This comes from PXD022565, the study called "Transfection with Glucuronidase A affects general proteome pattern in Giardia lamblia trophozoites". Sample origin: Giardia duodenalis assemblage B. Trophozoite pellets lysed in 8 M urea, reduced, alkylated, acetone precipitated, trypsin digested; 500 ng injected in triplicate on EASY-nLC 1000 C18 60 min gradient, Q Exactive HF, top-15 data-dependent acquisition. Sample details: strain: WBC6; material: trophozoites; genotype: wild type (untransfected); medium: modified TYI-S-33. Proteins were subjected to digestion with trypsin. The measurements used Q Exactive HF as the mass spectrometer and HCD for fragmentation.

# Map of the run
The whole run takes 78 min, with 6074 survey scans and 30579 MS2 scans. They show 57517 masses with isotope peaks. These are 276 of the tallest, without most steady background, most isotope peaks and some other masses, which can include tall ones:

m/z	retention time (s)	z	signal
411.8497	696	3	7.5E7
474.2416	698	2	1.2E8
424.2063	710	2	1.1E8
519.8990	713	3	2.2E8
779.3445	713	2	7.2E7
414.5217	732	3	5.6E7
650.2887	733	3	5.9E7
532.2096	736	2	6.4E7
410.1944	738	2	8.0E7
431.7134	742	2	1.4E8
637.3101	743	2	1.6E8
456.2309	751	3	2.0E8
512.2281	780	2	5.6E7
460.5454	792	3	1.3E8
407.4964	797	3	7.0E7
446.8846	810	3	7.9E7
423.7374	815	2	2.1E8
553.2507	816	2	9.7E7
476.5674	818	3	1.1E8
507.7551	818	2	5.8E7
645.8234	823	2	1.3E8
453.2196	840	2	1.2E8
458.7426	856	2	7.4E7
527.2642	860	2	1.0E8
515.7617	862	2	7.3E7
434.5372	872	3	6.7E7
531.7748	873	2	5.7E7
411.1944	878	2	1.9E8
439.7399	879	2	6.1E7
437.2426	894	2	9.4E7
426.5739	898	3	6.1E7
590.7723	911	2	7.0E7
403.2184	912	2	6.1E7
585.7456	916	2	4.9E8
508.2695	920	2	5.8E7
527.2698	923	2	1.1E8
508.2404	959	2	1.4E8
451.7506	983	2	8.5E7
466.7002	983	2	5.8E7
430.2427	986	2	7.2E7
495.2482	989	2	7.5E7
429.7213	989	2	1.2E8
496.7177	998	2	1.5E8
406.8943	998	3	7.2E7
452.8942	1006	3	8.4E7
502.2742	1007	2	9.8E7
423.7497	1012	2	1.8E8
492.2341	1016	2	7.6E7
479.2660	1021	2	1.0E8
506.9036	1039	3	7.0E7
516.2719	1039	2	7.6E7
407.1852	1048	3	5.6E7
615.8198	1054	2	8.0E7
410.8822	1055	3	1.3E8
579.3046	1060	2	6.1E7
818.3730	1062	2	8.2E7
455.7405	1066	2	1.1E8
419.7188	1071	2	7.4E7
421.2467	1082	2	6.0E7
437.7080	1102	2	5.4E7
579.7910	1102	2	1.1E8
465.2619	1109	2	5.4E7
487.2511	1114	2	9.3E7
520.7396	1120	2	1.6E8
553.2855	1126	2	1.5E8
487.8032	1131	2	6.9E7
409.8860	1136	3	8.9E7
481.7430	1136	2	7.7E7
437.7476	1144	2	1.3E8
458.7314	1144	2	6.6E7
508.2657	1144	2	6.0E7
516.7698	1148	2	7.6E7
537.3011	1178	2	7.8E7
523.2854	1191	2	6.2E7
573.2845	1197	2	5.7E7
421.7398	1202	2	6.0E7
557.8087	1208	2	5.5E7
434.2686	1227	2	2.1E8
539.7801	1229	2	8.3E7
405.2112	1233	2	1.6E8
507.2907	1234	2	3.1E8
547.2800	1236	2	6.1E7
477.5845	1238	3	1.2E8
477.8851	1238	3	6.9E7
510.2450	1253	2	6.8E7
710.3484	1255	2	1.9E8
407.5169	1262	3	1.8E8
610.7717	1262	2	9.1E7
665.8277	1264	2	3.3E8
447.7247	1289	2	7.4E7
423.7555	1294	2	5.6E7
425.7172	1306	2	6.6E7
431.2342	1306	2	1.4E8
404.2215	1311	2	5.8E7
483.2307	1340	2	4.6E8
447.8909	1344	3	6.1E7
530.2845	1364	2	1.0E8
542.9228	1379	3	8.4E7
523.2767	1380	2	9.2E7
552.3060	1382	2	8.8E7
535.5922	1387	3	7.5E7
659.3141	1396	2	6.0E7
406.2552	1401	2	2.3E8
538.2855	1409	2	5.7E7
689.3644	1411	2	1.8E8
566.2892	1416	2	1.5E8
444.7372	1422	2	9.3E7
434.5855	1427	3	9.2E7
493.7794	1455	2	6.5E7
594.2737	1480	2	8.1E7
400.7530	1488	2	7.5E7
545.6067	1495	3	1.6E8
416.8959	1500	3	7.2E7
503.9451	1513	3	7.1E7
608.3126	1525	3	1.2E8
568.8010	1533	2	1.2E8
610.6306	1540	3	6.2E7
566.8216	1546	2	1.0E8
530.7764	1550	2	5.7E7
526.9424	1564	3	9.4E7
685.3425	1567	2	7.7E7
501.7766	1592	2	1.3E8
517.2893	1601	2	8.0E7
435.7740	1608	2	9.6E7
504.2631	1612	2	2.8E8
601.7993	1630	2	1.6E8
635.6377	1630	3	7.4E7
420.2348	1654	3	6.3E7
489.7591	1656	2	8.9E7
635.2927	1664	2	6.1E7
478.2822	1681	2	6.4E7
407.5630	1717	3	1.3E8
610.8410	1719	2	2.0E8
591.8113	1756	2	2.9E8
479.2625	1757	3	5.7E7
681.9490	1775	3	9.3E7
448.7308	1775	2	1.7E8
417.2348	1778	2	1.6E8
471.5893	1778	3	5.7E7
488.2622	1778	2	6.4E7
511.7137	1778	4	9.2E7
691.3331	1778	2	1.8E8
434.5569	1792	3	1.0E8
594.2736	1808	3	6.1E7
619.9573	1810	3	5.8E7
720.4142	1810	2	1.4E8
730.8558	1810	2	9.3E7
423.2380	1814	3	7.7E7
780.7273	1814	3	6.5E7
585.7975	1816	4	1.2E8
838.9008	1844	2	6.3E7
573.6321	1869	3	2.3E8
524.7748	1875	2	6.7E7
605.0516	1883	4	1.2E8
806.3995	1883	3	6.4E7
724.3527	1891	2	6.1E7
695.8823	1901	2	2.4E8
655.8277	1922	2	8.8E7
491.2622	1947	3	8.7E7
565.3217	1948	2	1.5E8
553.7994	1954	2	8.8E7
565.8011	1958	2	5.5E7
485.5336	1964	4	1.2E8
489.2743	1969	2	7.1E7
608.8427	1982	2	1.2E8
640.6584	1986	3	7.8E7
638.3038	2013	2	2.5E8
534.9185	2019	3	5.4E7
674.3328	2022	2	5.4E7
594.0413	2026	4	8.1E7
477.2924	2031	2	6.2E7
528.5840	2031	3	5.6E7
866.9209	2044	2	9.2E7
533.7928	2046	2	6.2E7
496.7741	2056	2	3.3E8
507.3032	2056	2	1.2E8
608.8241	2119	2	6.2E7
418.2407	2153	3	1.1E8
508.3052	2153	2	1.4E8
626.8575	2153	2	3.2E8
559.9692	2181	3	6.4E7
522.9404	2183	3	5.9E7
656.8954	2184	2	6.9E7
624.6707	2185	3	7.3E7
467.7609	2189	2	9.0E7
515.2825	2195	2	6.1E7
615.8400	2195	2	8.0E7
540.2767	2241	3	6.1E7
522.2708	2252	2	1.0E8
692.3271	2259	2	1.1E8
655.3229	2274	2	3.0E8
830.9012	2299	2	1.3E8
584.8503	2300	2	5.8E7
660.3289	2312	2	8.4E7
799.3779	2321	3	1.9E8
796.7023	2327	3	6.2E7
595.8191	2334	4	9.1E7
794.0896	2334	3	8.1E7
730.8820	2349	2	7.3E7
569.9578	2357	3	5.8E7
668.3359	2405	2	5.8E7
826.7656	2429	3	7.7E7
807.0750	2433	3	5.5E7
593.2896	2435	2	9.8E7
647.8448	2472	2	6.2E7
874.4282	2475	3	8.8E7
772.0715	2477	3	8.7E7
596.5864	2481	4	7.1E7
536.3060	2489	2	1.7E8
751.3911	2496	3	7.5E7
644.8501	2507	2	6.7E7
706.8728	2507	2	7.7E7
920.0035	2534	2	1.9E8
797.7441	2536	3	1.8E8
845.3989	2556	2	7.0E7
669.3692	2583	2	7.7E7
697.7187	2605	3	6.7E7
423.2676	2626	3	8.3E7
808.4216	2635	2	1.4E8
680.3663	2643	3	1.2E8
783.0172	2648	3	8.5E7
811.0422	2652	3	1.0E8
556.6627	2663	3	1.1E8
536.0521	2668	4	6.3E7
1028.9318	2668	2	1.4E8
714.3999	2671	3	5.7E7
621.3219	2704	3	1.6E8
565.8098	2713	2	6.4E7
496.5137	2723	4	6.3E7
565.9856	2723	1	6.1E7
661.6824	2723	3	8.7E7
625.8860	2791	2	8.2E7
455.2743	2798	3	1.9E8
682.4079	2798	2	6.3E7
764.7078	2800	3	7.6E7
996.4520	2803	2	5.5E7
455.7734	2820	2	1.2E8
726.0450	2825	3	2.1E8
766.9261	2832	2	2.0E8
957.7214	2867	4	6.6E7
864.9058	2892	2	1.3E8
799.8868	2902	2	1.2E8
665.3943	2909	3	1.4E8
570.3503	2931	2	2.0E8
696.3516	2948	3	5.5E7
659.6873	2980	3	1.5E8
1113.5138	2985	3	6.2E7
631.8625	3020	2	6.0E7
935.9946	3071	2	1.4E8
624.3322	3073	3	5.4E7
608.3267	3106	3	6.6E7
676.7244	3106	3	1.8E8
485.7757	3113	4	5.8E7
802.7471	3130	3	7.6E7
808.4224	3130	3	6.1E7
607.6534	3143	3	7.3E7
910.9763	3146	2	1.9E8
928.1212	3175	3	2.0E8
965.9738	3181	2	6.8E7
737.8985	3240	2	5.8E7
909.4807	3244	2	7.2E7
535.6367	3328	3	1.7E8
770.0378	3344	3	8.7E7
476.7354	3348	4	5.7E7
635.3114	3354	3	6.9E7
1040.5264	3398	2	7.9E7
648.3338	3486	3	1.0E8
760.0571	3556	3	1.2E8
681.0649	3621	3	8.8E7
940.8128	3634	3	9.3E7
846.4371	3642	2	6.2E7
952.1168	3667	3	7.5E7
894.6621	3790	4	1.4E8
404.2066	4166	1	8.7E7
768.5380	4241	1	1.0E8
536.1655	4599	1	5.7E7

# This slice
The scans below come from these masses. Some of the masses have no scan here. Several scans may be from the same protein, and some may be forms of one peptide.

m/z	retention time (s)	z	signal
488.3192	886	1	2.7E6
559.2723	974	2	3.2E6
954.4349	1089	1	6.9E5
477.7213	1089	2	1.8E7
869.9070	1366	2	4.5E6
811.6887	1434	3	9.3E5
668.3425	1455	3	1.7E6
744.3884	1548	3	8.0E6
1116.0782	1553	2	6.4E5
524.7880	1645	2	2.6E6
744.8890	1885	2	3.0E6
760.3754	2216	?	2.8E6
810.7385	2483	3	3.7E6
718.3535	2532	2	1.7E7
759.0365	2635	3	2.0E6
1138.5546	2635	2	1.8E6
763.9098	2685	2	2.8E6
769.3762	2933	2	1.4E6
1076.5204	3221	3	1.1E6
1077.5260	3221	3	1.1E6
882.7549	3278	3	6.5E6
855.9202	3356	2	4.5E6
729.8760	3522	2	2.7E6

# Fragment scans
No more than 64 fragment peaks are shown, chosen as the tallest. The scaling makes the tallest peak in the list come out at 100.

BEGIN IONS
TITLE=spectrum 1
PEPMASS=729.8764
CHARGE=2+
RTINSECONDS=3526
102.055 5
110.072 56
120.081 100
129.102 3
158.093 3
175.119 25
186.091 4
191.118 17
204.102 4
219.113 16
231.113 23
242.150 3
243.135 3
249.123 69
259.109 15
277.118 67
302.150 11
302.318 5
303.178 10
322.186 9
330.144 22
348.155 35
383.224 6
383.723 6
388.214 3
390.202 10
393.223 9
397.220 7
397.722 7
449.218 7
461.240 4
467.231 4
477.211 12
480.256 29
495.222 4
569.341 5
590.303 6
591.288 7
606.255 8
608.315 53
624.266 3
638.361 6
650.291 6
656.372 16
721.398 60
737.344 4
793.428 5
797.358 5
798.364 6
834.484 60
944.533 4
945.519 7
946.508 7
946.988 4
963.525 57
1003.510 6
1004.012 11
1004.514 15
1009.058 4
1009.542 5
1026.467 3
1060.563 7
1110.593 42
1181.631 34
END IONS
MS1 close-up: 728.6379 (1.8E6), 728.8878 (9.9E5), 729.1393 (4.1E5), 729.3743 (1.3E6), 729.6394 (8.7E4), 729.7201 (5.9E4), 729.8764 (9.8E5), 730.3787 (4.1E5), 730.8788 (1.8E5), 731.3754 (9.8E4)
ID: EFAFELIQSAFR with an M+1 precursor
Match confidence: firm, 99%
Peak assignments:
mz,ion
102.055,a(1)
120.081,Imm-F
158.093,y(1)-NH3
175.119,y(1)
191.118,int(FA-CO)
219.113,int(FA)
242.150,int(IQ)
243.135,int(EL)
249.123,a(2)
259.109,b(2)-H2O
277.118,b(2)
322.186,y(2)
330.144,b(3)-H2O
348.155,b(3)
390.202,int(FEL)
393.223,y(3)
461.240,int(AFEL)
467.231,a(4)
477.211,b(4)-H2O
480.256,y(4)
495.222,b(4)
590.303,y(5)-H2O
591.288,y(5)-NH3
606.255,b(5)-H2O
608.315,y(5)
624.266,b(5)
721.398,y(6)
737.344,b(6)
834.484,y(7)
945.519,y(8)-H2O
963.525,y(8)
1110.593,y(9)
1181.631,y(10)

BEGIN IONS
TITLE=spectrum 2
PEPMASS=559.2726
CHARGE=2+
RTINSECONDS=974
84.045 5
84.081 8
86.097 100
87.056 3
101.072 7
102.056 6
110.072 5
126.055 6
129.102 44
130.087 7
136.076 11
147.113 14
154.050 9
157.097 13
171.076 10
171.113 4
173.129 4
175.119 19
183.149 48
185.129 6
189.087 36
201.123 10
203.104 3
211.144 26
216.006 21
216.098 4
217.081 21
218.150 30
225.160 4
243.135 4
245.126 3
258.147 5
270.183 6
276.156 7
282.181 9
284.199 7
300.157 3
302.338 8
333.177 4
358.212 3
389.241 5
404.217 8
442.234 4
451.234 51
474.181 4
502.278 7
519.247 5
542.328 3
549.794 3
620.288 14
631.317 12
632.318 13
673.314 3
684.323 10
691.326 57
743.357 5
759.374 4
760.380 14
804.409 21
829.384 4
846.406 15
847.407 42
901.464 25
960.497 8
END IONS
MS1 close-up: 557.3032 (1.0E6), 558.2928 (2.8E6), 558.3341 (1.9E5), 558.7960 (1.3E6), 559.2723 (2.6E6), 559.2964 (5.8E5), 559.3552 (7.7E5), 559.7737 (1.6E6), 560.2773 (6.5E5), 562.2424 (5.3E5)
ID: SEPLATDADAK
Match confidence: firm, 99%
Peak assignments:
mz,ion
84.045,Imm-E-H2O
84.081,Imm-K-NH3
86.097,Imm-L/I
102.056,Imm-E
129.102,y(1)-H2O
130.087,y(1)-NH3
147.113,y(1)
183.149,int(PL-CO)
185.129,int(LA)
189.087,a(2)
201.123,y(2)-NH3
211.144,int(PL)
217.081,b(2)
218.150,y(2)
282.181,int(PLA)
333.177,y(3)
404.217,y(4)
442.234,y(9)-H2O²⁺
451.234,y(9)²⁺
620.288,y(6)
673.314,y(7)-H2O
691.326,y(7)
804.409,y(8)
901.464,y(9)
Further peaks fit a co-eluting peptide: GVISQENAAAR, charge 2, m/z 558.29; its peaks: b(2) 157.097, y(1) 175.119, b(3) 270.183, y(6) 631.317, y(7) 759.374, y(8) 846.406

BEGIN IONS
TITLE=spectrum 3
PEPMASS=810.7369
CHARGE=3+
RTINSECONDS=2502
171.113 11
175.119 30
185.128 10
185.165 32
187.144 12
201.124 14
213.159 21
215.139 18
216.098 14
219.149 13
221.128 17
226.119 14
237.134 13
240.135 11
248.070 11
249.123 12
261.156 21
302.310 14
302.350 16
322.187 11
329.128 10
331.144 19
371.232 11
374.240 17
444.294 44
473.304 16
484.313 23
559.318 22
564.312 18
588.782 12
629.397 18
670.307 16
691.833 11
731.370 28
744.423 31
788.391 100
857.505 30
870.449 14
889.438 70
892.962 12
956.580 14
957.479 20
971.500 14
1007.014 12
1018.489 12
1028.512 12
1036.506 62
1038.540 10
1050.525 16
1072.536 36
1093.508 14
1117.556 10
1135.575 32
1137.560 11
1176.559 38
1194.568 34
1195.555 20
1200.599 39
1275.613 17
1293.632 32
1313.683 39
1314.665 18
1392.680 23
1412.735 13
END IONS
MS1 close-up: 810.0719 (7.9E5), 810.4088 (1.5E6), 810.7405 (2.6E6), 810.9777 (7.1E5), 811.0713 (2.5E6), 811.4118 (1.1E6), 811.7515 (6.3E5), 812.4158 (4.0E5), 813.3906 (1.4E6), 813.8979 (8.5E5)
ID: VAC[+57.0215]SVEGDSLVIQTTGYEFAKR
Match confidence: firm, 99%
Protein: Large ribosomal subunit protein eL22 (QR46_3012, A0A132NSD8)
Peak assignments:
mz,ion
171.113,b(2)
175.119,y(1)
331.144,b(3)
870.449,y(7)
892.962,y(16)²⁺
957.479,y(17)²⁺
971.500,y(8)
1007.014,y(18)²⁺
1050.525,y(19)²⁺
1072.536,y(9)
1200.599,y(10)
1313.683,y(11)
1412.735,y(12)

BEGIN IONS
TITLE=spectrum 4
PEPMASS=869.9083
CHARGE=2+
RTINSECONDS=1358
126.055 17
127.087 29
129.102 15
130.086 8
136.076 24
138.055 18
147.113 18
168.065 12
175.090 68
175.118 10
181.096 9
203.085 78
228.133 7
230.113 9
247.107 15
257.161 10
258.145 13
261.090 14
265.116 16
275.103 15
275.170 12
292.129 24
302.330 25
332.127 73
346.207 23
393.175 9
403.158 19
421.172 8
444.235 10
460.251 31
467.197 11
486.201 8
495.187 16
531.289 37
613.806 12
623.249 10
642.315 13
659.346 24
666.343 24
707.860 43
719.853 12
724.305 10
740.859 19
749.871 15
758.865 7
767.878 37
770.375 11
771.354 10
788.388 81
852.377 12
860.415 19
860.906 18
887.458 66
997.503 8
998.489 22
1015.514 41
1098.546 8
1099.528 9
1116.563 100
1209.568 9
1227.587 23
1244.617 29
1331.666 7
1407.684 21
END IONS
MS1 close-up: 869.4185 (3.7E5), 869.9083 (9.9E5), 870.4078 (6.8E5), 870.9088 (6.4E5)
ID: AMEYQTQVEQANAQK
Match confidence: firm, 99%
Peak assignments:
mz,ion
129.102,y(1)-H2O
130.086,y(1)-NH3
136.076,Imm-Y
147.113,y(1)
175.090,a(2)
203.085,b(2)
228.133,int(QV)
230.113,int(QT)
257.161,y(2)-H2O
258.145,y(2)-NH3
261.090,int(ME)
275.170,y(2)
292.129,int(YQ)
332.127,b(3)
346.207,y(3)
393.175,int(YQT)
403.158,int(EYQ-H2O)
421.172,int(EYQ)
444.235,y(8)²⁺
460.251,y(4)
467.197,a(4)
495.187,b(4)
531.289,y(5)
613.806,y(11)-H2O²⁺
623.249,b(5)
642.315,y(6)-NH3
659.346,y(6)
770.375,y(7)-H2O
788.388,y(7)
860.906,parent-H2O²⁺
887.458,y(8)
997.503,y(9)-H2O
998.489,y(9)-NH3
1015.514,y(9)
1098.546,y(10)-H2O
1099.528,y(10)-NH3
1116.563,y(10)
1227.587,y(11)-NH3
1244.617,y(11)
1407.684,y(12)

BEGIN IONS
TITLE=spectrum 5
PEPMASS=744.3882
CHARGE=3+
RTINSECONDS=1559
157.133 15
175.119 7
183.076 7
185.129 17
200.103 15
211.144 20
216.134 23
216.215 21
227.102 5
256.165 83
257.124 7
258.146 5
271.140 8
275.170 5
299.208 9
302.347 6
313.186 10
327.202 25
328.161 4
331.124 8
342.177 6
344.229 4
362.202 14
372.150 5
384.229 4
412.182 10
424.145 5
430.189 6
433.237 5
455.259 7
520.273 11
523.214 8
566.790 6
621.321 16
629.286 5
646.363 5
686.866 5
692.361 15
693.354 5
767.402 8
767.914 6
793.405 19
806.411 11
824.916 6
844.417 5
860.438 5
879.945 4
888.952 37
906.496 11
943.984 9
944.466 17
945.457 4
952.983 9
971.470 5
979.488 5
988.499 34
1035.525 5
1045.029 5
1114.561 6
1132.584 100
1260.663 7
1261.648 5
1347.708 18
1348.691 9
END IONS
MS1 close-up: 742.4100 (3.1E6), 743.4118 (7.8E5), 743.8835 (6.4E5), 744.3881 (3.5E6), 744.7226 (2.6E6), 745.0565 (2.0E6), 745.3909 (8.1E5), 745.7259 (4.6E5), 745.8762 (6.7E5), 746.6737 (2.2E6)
ID: AAIAQGADSVSKPELTATSASQK
Match confidence: firm, 99%
Peak assignments:
mz,ion
157.133,int(AI-CO)
185.129,int(AI)
200.103,int(AQ)
216.134,int(SK)
227.102,int(PE)
256.165,b(3)
257.124,int(AQG)
258.146,y(2)-NH3
275.170,y(2)
299.208,a(4)
313.186,int(IAQ)
327.202,b(4)
328.161,int(AQGA)
331.124,int(GADS)
362.202,y(3)
372.150,int(QGAD)
433.237,y(4)
455.259,b(5)
520.273,y(5)
566.790,y(11)²⁺
621.321,y(6)
692.361,y(7)
767.402,y(15)²⁺
793.405,y(8)
824.916,y(16)²⁺
860.438,y(17)²⁺
879.945,y(18)-H2O²⁺
888.952,y(18)²⁺
906.496,y(9)
943.984,y(19)-H2O²⁺
944.466,y(19)-NH3²⁺
952.983,y(19)²⁺
971.470,b(11)
979.488,y(20)-H2O²⁺
988.499,y(20)²⁺
1035.525,y(10)
1045.029,y(21)²⁺
1114.561,y(11)-H2O
1132.584,y(11)
1260.663,y(12)
1347.708,y(13)

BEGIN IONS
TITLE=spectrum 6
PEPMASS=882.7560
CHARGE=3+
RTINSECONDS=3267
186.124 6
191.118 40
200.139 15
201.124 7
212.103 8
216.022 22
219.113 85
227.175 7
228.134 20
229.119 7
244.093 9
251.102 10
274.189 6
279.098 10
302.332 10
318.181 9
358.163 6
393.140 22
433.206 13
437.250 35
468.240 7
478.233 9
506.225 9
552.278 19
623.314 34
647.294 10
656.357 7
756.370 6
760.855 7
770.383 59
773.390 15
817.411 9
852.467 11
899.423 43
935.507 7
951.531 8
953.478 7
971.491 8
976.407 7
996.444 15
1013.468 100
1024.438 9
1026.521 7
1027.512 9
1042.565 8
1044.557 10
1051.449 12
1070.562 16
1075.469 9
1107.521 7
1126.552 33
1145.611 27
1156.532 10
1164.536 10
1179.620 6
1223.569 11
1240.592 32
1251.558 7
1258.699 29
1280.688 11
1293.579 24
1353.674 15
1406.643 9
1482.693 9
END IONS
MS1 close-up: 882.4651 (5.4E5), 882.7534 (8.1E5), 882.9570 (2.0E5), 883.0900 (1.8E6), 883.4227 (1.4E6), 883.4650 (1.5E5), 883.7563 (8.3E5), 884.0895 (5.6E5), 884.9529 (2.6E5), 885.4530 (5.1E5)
ID: FAVDC[+57.0215]SAGKDLELNLNEFADYVR
Match confidence: firm, 99%
Protein: Large ribosomal subunit protein eL22 (QR46_3012, A0A132NSD8)
Peak assignments:
mz,ion
186.124,int(GK)
191.118,a(2)
200.139,int(LN-CO)
201.124,int(DL-CO)
219.113,b(2)
228.134,int(LN)
229.119,int(DL)
244.093,int(NE)
274.189,y(2)
318.181,b(3)
358.163,int(DLE)
433.206,b(4)
437.250,y(3)
552.278,y(4)
623.314,y(5)
647.294,b(12)²⁺
760.855,b(14)²⁺
770.383,y(6)
899.423,y(7)
996.444,y(8)-NH3
1013.468,y(8)
1027.512,y(18)²⁺
1051.449,b(10)
1107.521,y(19)²⁺
1126.552,y(9)
1156.532,y(20)-NH3²⁺
1164.536,b(11)
1223.569,y(10)-NH3
1240.592,y(10)
1293.579,b(12)
1353.674,y(11)
Further peaks fit a co-eluting peptide: DYNIITNDVILDSLR, charge 2, m/z 882.46; its peaks: b(2) 279.098, b(3) 393.140, b(4) 506.225, y(10) 1145.611, y(11) 1258.699

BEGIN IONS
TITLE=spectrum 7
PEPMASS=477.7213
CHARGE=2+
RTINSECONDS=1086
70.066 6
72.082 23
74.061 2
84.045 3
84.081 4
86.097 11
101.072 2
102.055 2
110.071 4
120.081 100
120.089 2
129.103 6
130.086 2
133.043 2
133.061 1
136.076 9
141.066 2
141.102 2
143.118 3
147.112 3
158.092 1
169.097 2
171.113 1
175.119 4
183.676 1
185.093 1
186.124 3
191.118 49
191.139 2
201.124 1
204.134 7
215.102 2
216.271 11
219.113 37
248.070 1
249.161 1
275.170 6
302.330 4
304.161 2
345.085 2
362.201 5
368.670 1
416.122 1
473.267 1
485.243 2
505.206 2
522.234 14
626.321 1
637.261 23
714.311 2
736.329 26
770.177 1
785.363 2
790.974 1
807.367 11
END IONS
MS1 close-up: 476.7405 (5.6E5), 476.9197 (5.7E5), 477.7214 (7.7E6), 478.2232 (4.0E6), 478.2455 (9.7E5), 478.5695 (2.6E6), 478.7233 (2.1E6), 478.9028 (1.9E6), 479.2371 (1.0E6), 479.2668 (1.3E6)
ID: FAVDC[+57.0215]SAGK
Match confidence: firm, 99%
Protein: Large ribosomal subunit protein eL22 (QR46_3012, A0A132NSD8)
Peak assignments:
mz,ion
72.082,Imm-V
84.081,Imm-K-NH3
120.081,Imm-F
129.103,y(1)-H2O
130.086,y(1)-NH3
133.043,Imm-C(cam)
143.118,int(AV-CO)
147.112,y(1)
171.113,int(AV)
186.124,y(2)-H2O
191.118,a(2)
204.134,y(2)
215.102,int(VD)
219.113,b(2)
248.070,int(C[+57.0215]S)
275.170,y(3)
362.201,y(4)
368.670,y(7)²⁺
505.206,y(5)-NH3
522.234,y(5)
637.261,y(6)
736.329,y(7)
807.367,y(8)

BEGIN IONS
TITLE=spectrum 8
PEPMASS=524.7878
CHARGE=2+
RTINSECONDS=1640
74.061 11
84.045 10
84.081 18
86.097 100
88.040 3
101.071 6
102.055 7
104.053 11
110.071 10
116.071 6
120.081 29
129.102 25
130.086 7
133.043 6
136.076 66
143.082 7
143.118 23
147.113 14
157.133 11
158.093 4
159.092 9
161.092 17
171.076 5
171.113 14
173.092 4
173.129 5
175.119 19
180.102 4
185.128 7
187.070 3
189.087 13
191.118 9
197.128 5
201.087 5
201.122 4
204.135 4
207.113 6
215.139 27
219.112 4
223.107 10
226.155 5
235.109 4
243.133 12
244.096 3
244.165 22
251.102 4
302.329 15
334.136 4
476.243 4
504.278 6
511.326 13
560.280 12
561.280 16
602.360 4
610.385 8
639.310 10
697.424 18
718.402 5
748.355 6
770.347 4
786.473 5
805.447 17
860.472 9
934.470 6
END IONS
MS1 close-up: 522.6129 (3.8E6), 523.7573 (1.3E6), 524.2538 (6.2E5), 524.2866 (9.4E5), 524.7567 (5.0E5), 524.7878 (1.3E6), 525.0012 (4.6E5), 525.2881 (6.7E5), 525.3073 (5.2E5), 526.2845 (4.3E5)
ID: TSYSVGPLPK
Match confidence: firm, 99%
Peak assignments:
mz,ion
74.061,a(1)
84.081,Imm-K-NH3
86.097,Imm-L/I
129.102,y(1)-H2O
130.086,y(1)-NH3
136.076,Imm-Y
147.113,y(1)
161.092,a(2)
171.076,b(2)-H2O
189.087,b(2)
223.107,int(SY-CO)
226.155,y(2)-H2O
244.165,y(2)
251.102,int(SY)
334.136,b(3)-H2O
511.326,y(5)
697.424,y(7)

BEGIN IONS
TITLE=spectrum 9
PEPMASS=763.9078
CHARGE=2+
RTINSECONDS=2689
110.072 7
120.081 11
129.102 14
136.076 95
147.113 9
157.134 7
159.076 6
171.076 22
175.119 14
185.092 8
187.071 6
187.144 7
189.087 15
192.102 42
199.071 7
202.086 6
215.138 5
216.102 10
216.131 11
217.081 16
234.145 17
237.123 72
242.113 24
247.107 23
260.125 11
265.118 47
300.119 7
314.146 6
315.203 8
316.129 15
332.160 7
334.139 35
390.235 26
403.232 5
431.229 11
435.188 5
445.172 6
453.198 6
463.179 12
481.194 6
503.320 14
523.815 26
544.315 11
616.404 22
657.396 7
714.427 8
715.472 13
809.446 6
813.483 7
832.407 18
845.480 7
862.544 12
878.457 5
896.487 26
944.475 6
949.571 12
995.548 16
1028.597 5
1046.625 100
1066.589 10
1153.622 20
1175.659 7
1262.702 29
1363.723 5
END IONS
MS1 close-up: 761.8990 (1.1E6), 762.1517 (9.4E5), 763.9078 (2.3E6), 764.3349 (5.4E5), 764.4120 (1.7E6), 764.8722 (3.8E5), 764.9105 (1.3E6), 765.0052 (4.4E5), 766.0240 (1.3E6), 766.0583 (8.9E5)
ID: YTSEPSFVLLGVSK
Match confidence: firm, 99%
Peak assignments:
mz,ion
120.081,Imm-F
129.102,y(1)-H2O
136.076,Imm-Y
147.113,y(1)
171.076,int(TS-H2O)
185.092,int(PS)
189.087,int(TS)
199.071,int(SE-H2O)
217.081,int(SE)
234.145,y(2)
237.123,a(2)
247.107,b(2)-H2O
265.118,b(2)
315.203,y(3)-H2O
332.160,int(PSF)
334.139,b(3)-H2O
390.235,y(4)
431.229,int(PSFV)
453.198,a(4)
463.179,b(4)-H2O
481.194,b(4)
503.320,y(5)
523.815,y(10)²⁺
544.315,int(PSFVL)
616.404,y(6)
657.396,int(PSFVLL)
715.472,y(7)
862.544,y(8)
949.571,y(9)
1046.625,y(10)
1175.659,y(11)
1262.702,y(12)

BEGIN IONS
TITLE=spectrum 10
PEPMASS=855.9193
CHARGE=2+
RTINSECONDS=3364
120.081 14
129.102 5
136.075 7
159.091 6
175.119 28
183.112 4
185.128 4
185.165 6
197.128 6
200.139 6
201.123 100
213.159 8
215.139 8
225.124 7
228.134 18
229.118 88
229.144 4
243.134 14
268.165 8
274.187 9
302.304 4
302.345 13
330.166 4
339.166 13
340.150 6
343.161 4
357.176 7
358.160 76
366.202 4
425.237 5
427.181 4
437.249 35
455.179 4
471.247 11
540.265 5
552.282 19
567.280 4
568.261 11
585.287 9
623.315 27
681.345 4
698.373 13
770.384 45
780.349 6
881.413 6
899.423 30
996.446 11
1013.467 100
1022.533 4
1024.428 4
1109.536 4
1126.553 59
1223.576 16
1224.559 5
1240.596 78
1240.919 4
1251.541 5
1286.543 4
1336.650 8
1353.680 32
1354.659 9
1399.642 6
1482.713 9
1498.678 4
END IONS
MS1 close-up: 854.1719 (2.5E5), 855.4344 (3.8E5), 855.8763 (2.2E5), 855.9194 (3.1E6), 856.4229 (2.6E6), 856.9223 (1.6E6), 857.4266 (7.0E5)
Relative to scan 6, this peptide measures about 935.42 Da lighter. Recurring here: that scan's y(4), y(5), y(6), y(7), y(8), y(9), y(10) and y(11). Moved by the same mass: that scan's b(11) to 229.118 (b(2) here), b(12) to 358.160 (b(3) here).
ID: DLELNLNEFADYVR
Match confidence: firm, 99%
Protein: Large ribosomal subunit protein eL22 (QR46_3012, A0A132NSD8)
Peak assignments:
mz,ion
120.081,Imm-F
136.075,Imm-Y
175.119,y(1)
200.139,int(LN-CO)
201.123,a(2)
215.139,int(LE-CO)
225.124,int(LE-H2O)
228.134,int(LN)
229.118,b(2)
243.134,int(LE)
274.187,y(2)
330.166,a(3)
339.166,int(ELN-H2O)
340.150,b(3)-H2O
357.176,int(ELN)
358.160,b(3)
437.249,y(3)
471.247,b(4)
552.282,y(4)
567.280,b(5)-H2O
568.261,b(5)-NH3
585.287,b(5)
623.315,y(5)
681.345,b(6)-NH3
698.373,b(6)
770.384,y(6)
881.413,y(7)-H2O
899.423,y(7)
996.446,y(8)-NH3
1013.467,y(8)
1109.536,y(9)-NH3
1126.553,y(9)
1223.576,y(10)-NH3
1240.596,y(10)
1336.650,y(11)-NH3
1353.680,y(11)
1482.713,y(12)

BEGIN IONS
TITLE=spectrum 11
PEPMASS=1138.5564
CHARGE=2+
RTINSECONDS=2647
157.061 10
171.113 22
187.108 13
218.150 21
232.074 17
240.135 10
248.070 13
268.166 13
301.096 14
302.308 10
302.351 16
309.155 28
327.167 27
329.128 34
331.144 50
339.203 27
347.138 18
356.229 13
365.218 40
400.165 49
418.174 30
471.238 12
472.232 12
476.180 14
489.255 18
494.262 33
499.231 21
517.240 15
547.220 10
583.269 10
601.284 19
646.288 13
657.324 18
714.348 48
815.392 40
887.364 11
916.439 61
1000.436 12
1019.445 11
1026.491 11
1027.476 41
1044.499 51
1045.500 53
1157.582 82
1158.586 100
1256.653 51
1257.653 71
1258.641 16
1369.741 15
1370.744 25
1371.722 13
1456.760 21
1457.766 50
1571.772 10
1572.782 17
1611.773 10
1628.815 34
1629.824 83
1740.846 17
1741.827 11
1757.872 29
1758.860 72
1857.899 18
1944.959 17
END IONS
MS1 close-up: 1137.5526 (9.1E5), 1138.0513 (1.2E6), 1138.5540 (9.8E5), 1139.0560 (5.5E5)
ID: VAC[+57.0215]SVEGDSLVIQTTGYEFAK with an M+2 precursor
Match confidence: firm, 99%
Protein: Large ribosomal subunit protein eL22 (QR46_3012, A0A132NSD8)
Peak assignments:
mz,ion
171.113,b(2)
187.108,int(SV)
218.150,y(2)
232.074,int(AC[+57.0215])
248.070,int(C[+57.0215]S)
329.128,int(C[+57.0215]SV-H2O)
331.144,b(3)
347.138,int(C[+57.0215]SV)
365.218,y(3)
400.165,b(4)-H2O
418.174,b(4)
476.180,int(C[+57.0215]SVE)
494.262,y(4)
499.231,b(5)-H2O
517.240,b(5)
646.288,b(6)
657.324,y(5)
714.348,y(6)
815.392,y(7)
887.364,b(9)-H2O
916.439,y(8)
1000.436,b(10)-H2O
1026.491,y(9)-H2O
1027.476,y(9)-NH3
1044.499,y(9)
1045.500,y(9) M+1
1157.582,y(10)
1158.586,y(10) M+1
1256.653,y(11)
1257.653,y(11) M+1
1369.741,y(12)
1370.744,y(12) M+1
1456.760,y(13)
1457.766,y(13) M+1
1571.772,y(14)
1572.782,y(14) M+1
1611.773,y(15)-NH3
1628.815,y(15)
1629.824,y(15) M+1
1740.846,y(16)-NH3
1757.872,y(16)

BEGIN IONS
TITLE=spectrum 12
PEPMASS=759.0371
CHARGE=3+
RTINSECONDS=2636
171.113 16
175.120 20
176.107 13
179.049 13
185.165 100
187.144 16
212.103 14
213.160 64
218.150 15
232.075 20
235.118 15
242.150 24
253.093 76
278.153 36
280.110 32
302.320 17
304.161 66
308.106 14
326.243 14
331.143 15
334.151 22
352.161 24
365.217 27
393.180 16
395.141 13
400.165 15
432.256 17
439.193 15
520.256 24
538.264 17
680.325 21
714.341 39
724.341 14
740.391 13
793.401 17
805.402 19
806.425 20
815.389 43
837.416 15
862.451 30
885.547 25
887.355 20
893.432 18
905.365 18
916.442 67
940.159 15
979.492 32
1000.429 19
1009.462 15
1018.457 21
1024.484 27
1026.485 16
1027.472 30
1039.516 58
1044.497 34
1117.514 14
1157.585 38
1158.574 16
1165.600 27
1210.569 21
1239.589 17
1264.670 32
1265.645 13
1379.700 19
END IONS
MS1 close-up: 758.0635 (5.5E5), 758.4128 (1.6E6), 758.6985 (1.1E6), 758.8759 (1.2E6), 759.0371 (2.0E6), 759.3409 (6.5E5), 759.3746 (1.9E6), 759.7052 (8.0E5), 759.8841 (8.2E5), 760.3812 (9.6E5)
ID: VAC[+57.0215]SVEGDSLVIQTTGYEFAK with an M+1 precursor
Match confidence: firm, 99%
Protein: Large ribosomal subunit protein eL22 (QR46_3012, A0A132NSD8)
Peak assignments:
mz,ion
171.113,b(2)
218.150,y(2)
326.243,int(LVI)
331.143,b(3)
365.217,y(3)
400.165,b(4)-H2O
714.341,y(6)
815.389,y(7)
887.355,b(9)-H2O
905.365,b(9)
916.442,y(8)
1000.429,b(10)-H2O
1018.457,b(10)
1026.485,y(9)-H2O
1027.472,y(9)-NH3
1044.497,y(9)
1117.514,b(11)
1157.585,y(10)

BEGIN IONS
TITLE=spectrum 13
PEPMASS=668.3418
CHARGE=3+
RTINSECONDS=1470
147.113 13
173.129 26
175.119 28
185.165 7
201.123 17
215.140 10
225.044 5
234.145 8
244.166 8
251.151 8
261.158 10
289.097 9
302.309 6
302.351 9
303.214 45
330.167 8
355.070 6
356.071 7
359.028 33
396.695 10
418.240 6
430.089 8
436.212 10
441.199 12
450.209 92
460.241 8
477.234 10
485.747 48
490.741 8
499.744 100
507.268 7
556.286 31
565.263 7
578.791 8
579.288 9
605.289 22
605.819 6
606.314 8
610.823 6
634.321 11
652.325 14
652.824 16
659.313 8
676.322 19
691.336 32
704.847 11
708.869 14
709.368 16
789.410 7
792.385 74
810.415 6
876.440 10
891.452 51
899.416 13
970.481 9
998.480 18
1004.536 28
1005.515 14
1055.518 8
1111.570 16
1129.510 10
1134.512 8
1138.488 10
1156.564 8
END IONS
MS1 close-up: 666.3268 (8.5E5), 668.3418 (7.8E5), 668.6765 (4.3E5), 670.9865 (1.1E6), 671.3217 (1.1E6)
ID: ADRHTFGNVLVTGTDDKR with an M+1 precursor
Match confidence: firm, 99%
Peak assignments:
mz,ion
173.129,int(VT-CO)
175.119,y(1)
201.123,int(VT)
303.214,y(2)
396.695,y(7)²⁺
418.240,y(3)
441.199,b(8)-H2O²⁺
450.209,b(8)²⁺
490.741,b(9)-H2O²⁺
499.744,b(9)²⁺
556.286,b(10)²⁺
605.819,b(11)²⁺
634.321,y(5)
691.336,y(6)
792.385,y(7)
891.452,y(8)
899.416,b(8)
970.481,a(9)
998.480,b(9)
1004.536,y(9)
1111.570,b(10)

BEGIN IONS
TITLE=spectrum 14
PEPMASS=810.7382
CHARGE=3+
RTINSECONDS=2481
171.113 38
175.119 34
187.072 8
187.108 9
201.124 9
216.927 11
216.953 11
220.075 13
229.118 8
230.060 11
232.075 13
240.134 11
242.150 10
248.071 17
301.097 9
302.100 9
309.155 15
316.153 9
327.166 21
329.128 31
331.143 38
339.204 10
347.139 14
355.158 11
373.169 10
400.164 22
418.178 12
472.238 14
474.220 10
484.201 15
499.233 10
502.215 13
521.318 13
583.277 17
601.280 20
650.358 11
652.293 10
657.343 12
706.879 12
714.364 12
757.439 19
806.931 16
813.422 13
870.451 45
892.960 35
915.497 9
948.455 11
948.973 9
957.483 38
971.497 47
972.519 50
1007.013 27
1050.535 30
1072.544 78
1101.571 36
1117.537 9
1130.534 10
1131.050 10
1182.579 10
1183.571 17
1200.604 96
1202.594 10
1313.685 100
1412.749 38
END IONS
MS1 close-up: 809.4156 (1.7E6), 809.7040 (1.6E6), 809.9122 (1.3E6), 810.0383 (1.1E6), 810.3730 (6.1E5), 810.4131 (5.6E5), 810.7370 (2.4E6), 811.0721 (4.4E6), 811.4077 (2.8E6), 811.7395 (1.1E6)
Same precursor as scan 3 and at about the same time. Recurring here: that scan's y(9), y(10), y(11), y(12), y(16)²⁺, y(17)²⁺, y(18)²⁺ and y(19)²⁺.
ID: VAC[+57.0215]SVEGDSLVIQTTGYEFAKR
Match confidence: firm, 99%
Protein: Large ribosomal subunit protein eL22 (QR46_3012, A0A132NSD8)
Peak assignments:
mz,ion
171.113,b(2)
175.119,y(1)
187.072,int(EG)
187.108,int(SV)
201.124,int(SL)
220.075,int(C[+57.0215]S-CO)
229.118,int(VE)
230.060,int(C[+57.0215]S-H2O)
232.075,int(AC[+57.0215])
242.150,int(IQ)
248.071,int(C[+57.0215]S)
302.100,int(EGD)
316.153,int(SVE)
329.128,int(C[+57.0215]SV-H2O)
331.143,b(3)
347.139,int(C[+57.0215]SV)
373.169,int(SVEG)
400.164,b(4)-H2O
418.178,b(4)
499.233,b(5)-H2O
521.318,y(4)
650.358,y(5)
657.343,y(11)²⁺
706.879,y(12)²⁺
806.931,y(14)²⁺
813.422,y(6)
870.451,y(7)
892.960,y(16)²⁺
948.973,y(17)-NH3²⁺
957.483,y(17)²⁺
971.497,y(8)
1007.013,y(18)²⁺
1050.535,y(19)²⁺
1072.544,y(9)
1117.537,b(11)
1130.534,y(20)²⁺
1182.579,y(10)-H2O
1183.571,y(10)-NH3
1200.604,y(10)
1313.685,y(11)
1412.749,y(12)

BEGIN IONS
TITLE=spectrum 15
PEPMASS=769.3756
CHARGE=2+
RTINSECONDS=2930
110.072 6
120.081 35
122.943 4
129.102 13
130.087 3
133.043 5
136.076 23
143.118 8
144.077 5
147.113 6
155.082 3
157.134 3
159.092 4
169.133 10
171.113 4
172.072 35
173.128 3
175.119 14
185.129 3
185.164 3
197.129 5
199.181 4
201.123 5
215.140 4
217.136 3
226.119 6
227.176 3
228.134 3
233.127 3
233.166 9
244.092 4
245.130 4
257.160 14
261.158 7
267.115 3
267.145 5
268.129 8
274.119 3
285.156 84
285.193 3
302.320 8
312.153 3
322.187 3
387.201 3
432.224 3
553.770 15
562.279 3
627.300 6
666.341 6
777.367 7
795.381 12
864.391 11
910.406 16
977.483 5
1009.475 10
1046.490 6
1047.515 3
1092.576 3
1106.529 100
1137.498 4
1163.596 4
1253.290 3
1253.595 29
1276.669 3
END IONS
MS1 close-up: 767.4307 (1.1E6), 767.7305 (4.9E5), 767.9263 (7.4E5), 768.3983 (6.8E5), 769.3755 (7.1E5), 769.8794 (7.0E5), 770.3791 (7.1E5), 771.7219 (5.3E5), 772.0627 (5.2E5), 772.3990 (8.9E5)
ID: NGLFPVDENMVFR
Match confidence: firm, 99%
Peak assignments:
mz,ion
120.081,Imm-F
143.118,int(GL-CO)
144.077,a(2)
169.133,int(PV-CO)
171.113,int(GL)
172.072,b(2)
175.119,y(1)
197.129,int(PV)
217.136,int(FP-CO)
233.166,int(LF-CO)
244.092,int(EN)
245.130,int(FP)
257.160,a(3)
261.158,int(LF)
267.145,b(3)-H2O
268.129,b(3)-NH3
285.156,b(3)
312.153,int(PVD)
322.187,y(2)
432.224,b(4)
553.770,y(9)²⁺
627.300,y(10)²⁺
666.341,y(5)
777.367,y(6)-H2O
795.381,y(6)
910.406,y(7)
1009.475,y(8)
1106.529,y(9)
1253.595,y(10)

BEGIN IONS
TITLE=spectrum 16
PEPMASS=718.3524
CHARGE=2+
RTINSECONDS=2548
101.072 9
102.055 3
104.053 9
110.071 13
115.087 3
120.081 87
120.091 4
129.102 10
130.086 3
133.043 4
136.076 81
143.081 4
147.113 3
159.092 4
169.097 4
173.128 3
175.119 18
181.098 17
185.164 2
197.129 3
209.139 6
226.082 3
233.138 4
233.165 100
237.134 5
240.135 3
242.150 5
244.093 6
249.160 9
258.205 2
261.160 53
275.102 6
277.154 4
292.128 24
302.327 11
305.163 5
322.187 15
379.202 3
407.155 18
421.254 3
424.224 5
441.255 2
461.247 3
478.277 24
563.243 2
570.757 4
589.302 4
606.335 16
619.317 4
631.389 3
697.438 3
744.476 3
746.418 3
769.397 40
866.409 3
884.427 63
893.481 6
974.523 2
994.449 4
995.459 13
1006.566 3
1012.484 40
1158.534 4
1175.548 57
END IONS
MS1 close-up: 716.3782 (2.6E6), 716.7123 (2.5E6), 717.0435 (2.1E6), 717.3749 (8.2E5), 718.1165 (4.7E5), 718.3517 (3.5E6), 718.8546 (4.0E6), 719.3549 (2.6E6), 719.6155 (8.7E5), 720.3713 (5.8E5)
ID: FLYQDYQGVFR
Match confidence: firm, 99%
Protein: Large ribosomal subunit protein eL22 (QR46_3012, A0A132NSD8)
Peak assignments:
mz,ion
101.072,Imm-Q
120.081,Imm-F
136.076,Imm-Y
175.119,y(1)
233.165,a(2)
244.093,int(QD)
249.160,int(LY-CO)
261.160,b(2)
277.154,int(LY)
292.128,int(YQ)
305.163,y(2)-NH3
322.187,y(2)
407.155,int(YQD)
421.254,y(3)
424.224,b(3)
461.247,y(4)-NH3
478.277,y(4)
606.335,y(5)
769.397,y(6)
866.409,y(7)-H2O
884.427,y(7)
995.459,y(8)-NH3
1012.484,y(8)
1175.548,y(9)

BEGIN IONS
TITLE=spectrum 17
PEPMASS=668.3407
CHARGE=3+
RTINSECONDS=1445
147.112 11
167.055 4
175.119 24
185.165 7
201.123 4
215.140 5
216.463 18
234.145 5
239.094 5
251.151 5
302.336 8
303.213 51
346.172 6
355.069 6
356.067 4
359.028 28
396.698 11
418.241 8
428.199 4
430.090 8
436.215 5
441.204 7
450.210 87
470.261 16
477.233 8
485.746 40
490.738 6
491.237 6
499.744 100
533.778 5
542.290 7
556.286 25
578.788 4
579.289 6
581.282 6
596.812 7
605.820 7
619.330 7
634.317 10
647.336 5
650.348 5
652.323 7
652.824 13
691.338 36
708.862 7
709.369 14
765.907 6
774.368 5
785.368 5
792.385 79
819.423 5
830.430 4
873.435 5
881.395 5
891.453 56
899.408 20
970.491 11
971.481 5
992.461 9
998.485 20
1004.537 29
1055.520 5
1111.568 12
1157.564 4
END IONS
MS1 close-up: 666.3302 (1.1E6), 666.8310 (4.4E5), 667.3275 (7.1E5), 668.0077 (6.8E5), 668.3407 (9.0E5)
ID: ADRHTFGNVLVTGTDDKR with an M+1 precursor
Match confidence: firm, 99%
Peak assignments:
mz,ion
175.119,y(1)
201.123,int(VT)
303.213,y(2)
346.172,y(6)²⁺
396.698,y(7)²⁺
418.241,y(3)
441.204,b(8)-H2O²⁺
450.210,b(8)²⁺
490.738,b(9)-H2O²⁺
491.237,b(9)-H2O²⁺ M+1
499.744,b(9)²⁺
556.286,b(10)²⁺
581.282,b(5)
596.812,b(11)-H2O²⁺
605.820,b(11)²⁺
634.317,y(5)
647.336,b(12)-H2O²⁺
691.338,y(6)
774.368,y(7)-H2O
785.368,b(7)
792.385,y(7)
830.430,y(15)²⁺
873.435,y(8)-H2O
881.395,b(8)-H2O
891.453,y(8)
899.408,b(8)
970.491,a(9)
998.485,b(9)
1004.537,y(9)
1111.568,b(10)

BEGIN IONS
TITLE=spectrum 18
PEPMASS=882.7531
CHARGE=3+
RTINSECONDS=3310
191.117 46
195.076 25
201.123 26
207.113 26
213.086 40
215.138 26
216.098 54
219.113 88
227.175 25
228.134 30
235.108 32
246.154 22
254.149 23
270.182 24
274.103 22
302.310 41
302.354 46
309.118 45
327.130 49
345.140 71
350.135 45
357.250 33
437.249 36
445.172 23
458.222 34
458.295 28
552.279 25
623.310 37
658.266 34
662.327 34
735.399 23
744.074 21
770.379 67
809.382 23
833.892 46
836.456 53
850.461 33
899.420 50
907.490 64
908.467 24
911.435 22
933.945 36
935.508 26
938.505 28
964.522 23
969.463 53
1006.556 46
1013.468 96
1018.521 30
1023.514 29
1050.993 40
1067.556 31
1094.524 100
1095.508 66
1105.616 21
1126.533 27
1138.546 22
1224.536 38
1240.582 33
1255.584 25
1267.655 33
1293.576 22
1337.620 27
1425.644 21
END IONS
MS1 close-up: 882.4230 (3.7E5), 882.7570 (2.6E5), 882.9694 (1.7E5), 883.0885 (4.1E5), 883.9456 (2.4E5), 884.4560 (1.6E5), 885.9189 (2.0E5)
Same precursor as scan 6. The peaks in common include that scan's y(3), y(4), y(5), y(6), y(7), y(8), y(9) and y(10).
ID: FAVDC[+57.0215]SAGKDLELNLNEFADYVR
Match confidence: good, 90%
Protein: Large ribosomal subunit protein eL22 (QR46_3012, A0A132NSD8)
Peak assignments:
mz,ion
191.117,a(2)
216.098,int(SAG)
219.113,b(2)
350.135,int(ADY)
437.249,y(3)
552.279,y(4)
623.310,y(5)
770.379,y(6)
899.420,y(7)
1013.468,y(8)
1018.521,y(18)-H2O²⁺
1126.533,y(9)
1240.582,y(10)
1293.576,b(12)

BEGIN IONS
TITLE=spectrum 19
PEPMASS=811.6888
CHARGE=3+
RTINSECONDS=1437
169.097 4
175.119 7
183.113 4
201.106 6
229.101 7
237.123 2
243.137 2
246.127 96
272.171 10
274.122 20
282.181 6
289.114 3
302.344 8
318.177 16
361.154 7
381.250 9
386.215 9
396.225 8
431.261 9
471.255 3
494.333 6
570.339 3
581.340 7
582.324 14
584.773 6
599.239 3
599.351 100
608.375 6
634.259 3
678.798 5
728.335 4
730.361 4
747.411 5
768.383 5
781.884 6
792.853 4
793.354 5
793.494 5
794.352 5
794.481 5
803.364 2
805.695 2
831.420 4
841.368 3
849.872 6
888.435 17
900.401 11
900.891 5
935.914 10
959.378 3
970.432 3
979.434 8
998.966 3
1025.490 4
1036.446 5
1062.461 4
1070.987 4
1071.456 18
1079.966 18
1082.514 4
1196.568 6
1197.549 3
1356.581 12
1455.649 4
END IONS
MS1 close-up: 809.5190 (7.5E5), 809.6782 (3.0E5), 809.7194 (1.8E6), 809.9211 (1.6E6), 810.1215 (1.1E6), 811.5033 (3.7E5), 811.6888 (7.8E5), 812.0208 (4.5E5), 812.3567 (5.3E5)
ID: C[+57.0215]ISNSATNEVC[+57.0215]NGHGTC[+57.0215]AINPR with an M+1 precursor
Match confidence: firm, 99%
Peak assignments:
mz,ion
175.119,y(1)
246.127,a(2)
272.171,y(2)
274.122,b(2)
289.114,int(SNS)
361.154,b(3)
386.215,y(3)
396.225,int(AINP)
570.339,y(5)
678.798,y(12)²⁺
728.335,y(13)²⁺
730.361,y(6)
792.853,y(14)²⁺
793.354,y(14)²⁺ M+1
805.695,parent-NH3³⁺
831.420,y(7)
841.368,y(15)-NH3²⁺
849.872,y(15)²⁺
888.435,y(8)
900.401,y(16)²⁺
935.914,y(17)²⁺
959.378,b(9)-H2O
970.432,y(18)-H2O²⁺
979.434,y(18)²⁺
1025.490,y(9)
1036.446,y(19)²⁺
1070.987,y(20)-H2O²⁺
1071.456,y(20)-NH3²⁺
1079.966,y(20)²⁺
1082.514,y(10)
1196.568,y(11)
1356.581,y(12)
1455.649,y(13)

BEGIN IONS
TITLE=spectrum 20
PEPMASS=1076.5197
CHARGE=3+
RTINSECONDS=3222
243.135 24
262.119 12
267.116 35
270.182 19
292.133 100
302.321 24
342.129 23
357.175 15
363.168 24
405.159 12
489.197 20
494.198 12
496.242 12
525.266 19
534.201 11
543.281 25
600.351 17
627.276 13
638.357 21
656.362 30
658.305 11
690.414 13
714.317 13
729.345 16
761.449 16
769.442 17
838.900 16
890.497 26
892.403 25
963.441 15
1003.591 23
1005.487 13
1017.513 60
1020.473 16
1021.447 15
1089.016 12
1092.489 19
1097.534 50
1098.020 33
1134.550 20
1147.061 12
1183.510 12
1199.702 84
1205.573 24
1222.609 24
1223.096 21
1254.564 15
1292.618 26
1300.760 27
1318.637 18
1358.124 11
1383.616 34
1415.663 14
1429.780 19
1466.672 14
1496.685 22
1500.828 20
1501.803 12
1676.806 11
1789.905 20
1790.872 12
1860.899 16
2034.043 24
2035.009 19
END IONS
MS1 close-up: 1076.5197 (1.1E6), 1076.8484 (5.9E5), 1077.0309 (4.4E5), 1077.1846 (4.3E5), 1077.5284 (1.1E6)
ID: GVIENMSGFVC[+57.0215]PFC[+57.0215]EAETPVIEATTGGVKK
Match confidence: firm, 99%
Peak assignments:
mz,ion
270.182,b(3)
357.175,int(IEN)
405.159,int(C[+57.0215]PF)
496.242,b(5)-NH3
534.201,int(PFC[+57.0215]E)
600.351,y(12)²⁺
627.276,b(6)-NH3
690.414,y(7)
714.317,b(7)-NH3
761.449,y(8)
890.497,y(9)
1003.591,y(10)
1017.513,y(19)²⁺
1089.016,y(20)-NH3²⁺
1097.534,y(20)²⁺
1147.061,y(21)²⁺
1199.702,y(12)
1292.618,y(24)²⁺
1300.760,y(13)
1358.124,y(25)²⁺
1429.780,y(14)
1500.828,y(15)
1789.905,y(17)
2034.043,y(19)

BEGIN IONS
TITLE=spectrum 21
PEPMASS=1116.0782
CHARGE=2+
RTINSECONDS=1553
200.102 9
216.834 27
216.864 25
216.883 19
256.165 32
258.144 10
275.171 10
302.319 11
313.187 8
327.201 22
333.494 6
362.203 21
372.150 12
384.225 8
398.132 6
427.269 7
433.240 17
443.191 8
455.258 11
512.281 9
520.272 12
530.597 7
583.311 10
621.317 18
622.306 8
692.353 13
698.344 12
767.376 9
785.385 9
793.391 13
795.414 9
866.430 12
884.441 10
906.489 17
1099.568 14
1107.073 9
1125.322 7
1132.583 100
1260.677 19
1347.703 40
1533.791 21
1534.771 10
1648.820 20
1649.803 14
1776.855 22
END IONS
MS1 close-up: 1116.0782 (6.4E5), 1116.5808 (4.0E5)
The same neutral mass as scan 5, at another charge and at about the same time. Shared peaks include that scan's y(5), y(6), y(7), y(8), y(9), y(11), y(12) and y(13).
ID: AAIAQGADSVSKPELTATSASQK
Match confidence: firm, 99%
Peak assignments:
mz,ion
200.102,int(AQ)
256.165,b(3)
258.144,y(2)-NH3
275.171,y(2)
313.187,int(IAQ)
327.201,b(4)
362.203,y(3)
372.150,int(QGAD)
384.225,int(AIAQ)
433.240,y(4)
455.258,b(5)
512.281,b(6)
520.272,y(5)
583.311,b(7)
621.317,y(6)
692.353,y(7)
698.344,b(8)
767.376,b(9)-H2O
785.385,b(9)
793.391,y(8)
866.430,b(10)-H2O
884.441,b(10)
906.489,y(9)
1099.568,b(12)
1107.073,parent-H2O²⁺
1132.583,y(11)
1260.677,y(12)
1347.703,y(13)
1533.791,y(15)
1648.820,y(16)

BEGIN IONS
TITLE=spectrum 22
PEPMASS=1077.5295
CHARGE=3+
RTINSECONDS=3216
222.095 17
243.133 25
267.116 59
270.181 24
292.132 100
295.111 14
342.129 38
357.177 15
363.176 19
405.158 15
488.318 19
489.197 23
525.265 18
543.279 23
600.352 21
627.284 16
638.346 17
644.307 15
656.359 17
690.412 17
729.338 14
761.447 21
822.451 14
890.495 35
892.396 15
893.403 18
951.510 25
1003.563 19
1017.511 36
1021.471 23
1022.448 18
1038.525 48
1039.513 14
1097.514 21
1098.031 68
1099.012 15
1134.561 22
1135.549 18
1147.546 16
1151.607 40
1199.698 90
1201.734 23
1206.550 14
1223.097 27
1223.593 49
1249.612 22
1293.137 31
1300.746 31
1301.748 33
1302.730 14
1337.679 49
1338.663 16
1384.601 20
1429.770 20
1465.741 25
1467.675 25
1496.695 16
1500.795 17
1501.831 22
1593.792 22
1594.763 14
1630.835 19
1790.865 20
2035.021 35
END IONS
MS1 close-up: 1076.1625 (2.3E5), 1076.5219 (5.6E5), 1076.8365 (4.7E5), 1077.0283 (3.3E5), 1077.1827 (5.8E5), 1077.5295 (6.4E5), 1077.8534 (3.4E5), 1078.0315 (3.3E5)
ID: GVIENMSGFVC[+57.0215]PFC[+57.0215]EAETPVIEATTGGVKK with an M+3 precursor
Match confidence: good, 90%
Peak assignments:
mz,ion
270.181,b(3)
357.177,int(IEN)
405.158,int(C[+57.0215]PF)
488.318,y(5)
600.352,y(12)²⁺
627.284,b(6)-NH3
644.307,b(6)
690.412,y(7)
761.447,y(8)
890.495,y(9)
1017.511,y(19)²⁺
1199.698,y(12)
1300.746,y(13)
1301.748,y(13) M+1

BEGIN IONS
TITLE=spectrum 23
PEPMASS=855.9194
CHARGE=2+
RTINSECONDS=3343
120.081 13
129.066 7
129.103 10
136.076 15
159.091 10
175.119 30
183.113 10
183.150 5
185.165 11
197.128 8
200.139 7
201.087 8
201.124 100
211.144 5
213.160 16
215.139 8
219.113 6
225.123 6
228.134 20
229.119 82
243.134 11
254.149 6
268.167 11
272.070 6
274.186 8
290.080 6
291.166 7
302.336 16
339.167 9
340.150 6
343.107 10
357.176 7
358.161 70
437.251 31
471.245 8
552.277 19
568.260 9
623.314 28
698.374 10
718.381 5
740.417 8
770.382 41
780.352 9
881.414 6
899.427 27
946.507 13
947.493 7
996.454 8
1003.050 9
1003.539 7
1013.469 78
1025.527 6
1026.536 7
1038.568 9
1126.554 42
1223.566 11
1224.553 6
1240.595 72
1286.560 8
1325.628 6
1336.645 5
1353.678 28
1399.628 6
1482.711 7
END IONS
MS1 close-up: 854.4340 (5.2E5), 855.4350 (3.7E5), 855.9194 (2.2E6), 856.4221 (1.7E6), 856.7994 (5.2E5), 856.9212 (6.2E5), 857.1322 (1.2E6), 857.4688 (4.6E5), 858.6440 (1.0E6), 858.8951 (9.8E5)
Same precursor as scan 10 and at about the same time. Shared peaks include that scan's y(5), y(6), y(7), y(8), y(9), y(10), y(11) and y(12).
ID: DLELNLNEFADYVR
Match confidence: firm, 99%
Protein: Large ribosomal subunit protein eL22 (QR46_3012, A0A132NSD8)
Peak assignments:
mz,ion
120.081,Imm-F
136.076,Imm-Y
175.119,y(1)
200.139,int(LN-CO)
201.124,a(2)
215.139,int(LE-CO)
219.113,int(FA)
225.123,int(LE-H2O)
228.134,int(LN)
229.119,b(2)
243.134,int(LE)
274.186,y(2)
339.167,int(ELN-H2O)
340.150,b(3)-H2O
357.176,int(ELN)
358.161,b(3)
437.251,y(3)
471.245,b(4)
552.277,y(4)
568.260,b(5)-NH3
623.314,y(5)
698.374,b(6)
770.382,y(6)
881.414,y(7)-H2O
899.427,y(7)
1013.469,y(8)
1126.554,y(9)
1223.566,y(10)-NH3
1240.595,y(10)
1336.645,y(11)-NH3
1353.678,y(11)
1482.711,y(12)

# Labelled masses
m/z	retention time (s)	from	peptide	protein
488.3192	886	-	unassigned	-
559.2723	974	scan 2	SEPLATDADAK	-
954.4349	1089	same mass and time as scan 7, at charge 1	FAVDC[+57.0215]SAGK	Large ribosomal subunit protein eL22 (A0A132NSD8)
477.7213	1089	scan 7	FAVDC[+57.0215]SAGK	Large ribosomal subunit protein eL22 (A0A132NSD8)
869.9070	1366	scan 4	AMEYQTQVEQANAQK	-
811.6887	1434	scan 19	C[+57.0215]ISNSATNEVC[+57.0215]NGHGTC[+57.0215]AINPR with an M+1 precursor	-
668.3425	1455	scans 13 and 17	ADRHTFGNVLVTGTDDKR with an M+1 precursor	-
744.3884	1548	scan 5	AAIAQGADSVSKPELTATSASQK	-
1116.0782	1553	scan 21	AAIAQGADSVSKPELTATSASQK	-
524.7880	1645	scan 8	TSYSVGPLPK	-
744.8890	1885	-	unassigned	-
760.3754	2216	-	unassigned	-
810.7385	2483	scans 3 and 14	VAC[+57.0215]SVEGDSLVIQTTGYEFAKR	Large ribosomal subunit protein eL22 (A0A132NSD8)
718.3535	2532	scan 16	FLYQDYQGVFR	Large ribosomal subunit protein eL22 (A0A132NSD8)
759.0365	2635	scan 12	VAC[+57.0215]SVEGDSLVIQTTGYEFAK with an M+1 precursor	Large ribosomal subunit protein eL22 (A0A132NSD8)
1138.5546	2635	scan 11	VAC[+57.0215]SVEGDSLVIQTTGYEFAK with an M+2 precursor	Large ribosomal subunit protein eL22 (A0A132NSD8)
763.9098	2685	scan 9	YTSEPSFVLLGVSK	-
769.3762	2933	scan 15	NGLFPVDENMVFR	-
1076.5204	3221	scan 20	GVIENMSGFVC[+57.0215]PFC[+57.0215]EAETPVIEATTGGVKK	-
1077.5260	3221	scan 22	GVIENMSGFVC[+57.0215]PFC[+57.0215]EAETPVIEATTGGVKK with an M+3 precursor	-
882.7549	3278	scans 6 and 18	FAVDC[+57.0215]SAGKDLELNLNEFADYVR	Large ribosomal subunit protein eL22 (A0A132NSD8)
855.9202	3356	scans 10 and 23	DLELNLNEFADYVR	Large ribosomal subunit protein eL22 (A0A132NSD8)
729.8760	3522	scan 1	EFAFELIQSAFR with an M+1 precursor	-

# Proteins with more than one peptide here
- Scans 3, 6, 7, 10, 11, 12, 14, 16, 18 and 23: 6 peptides of Large ribosomal subunit protein eL22 (QR46_3012, A0A132NSD8). These scans cover residues 23-45, 61-82 and 91-101 of its 128 residues.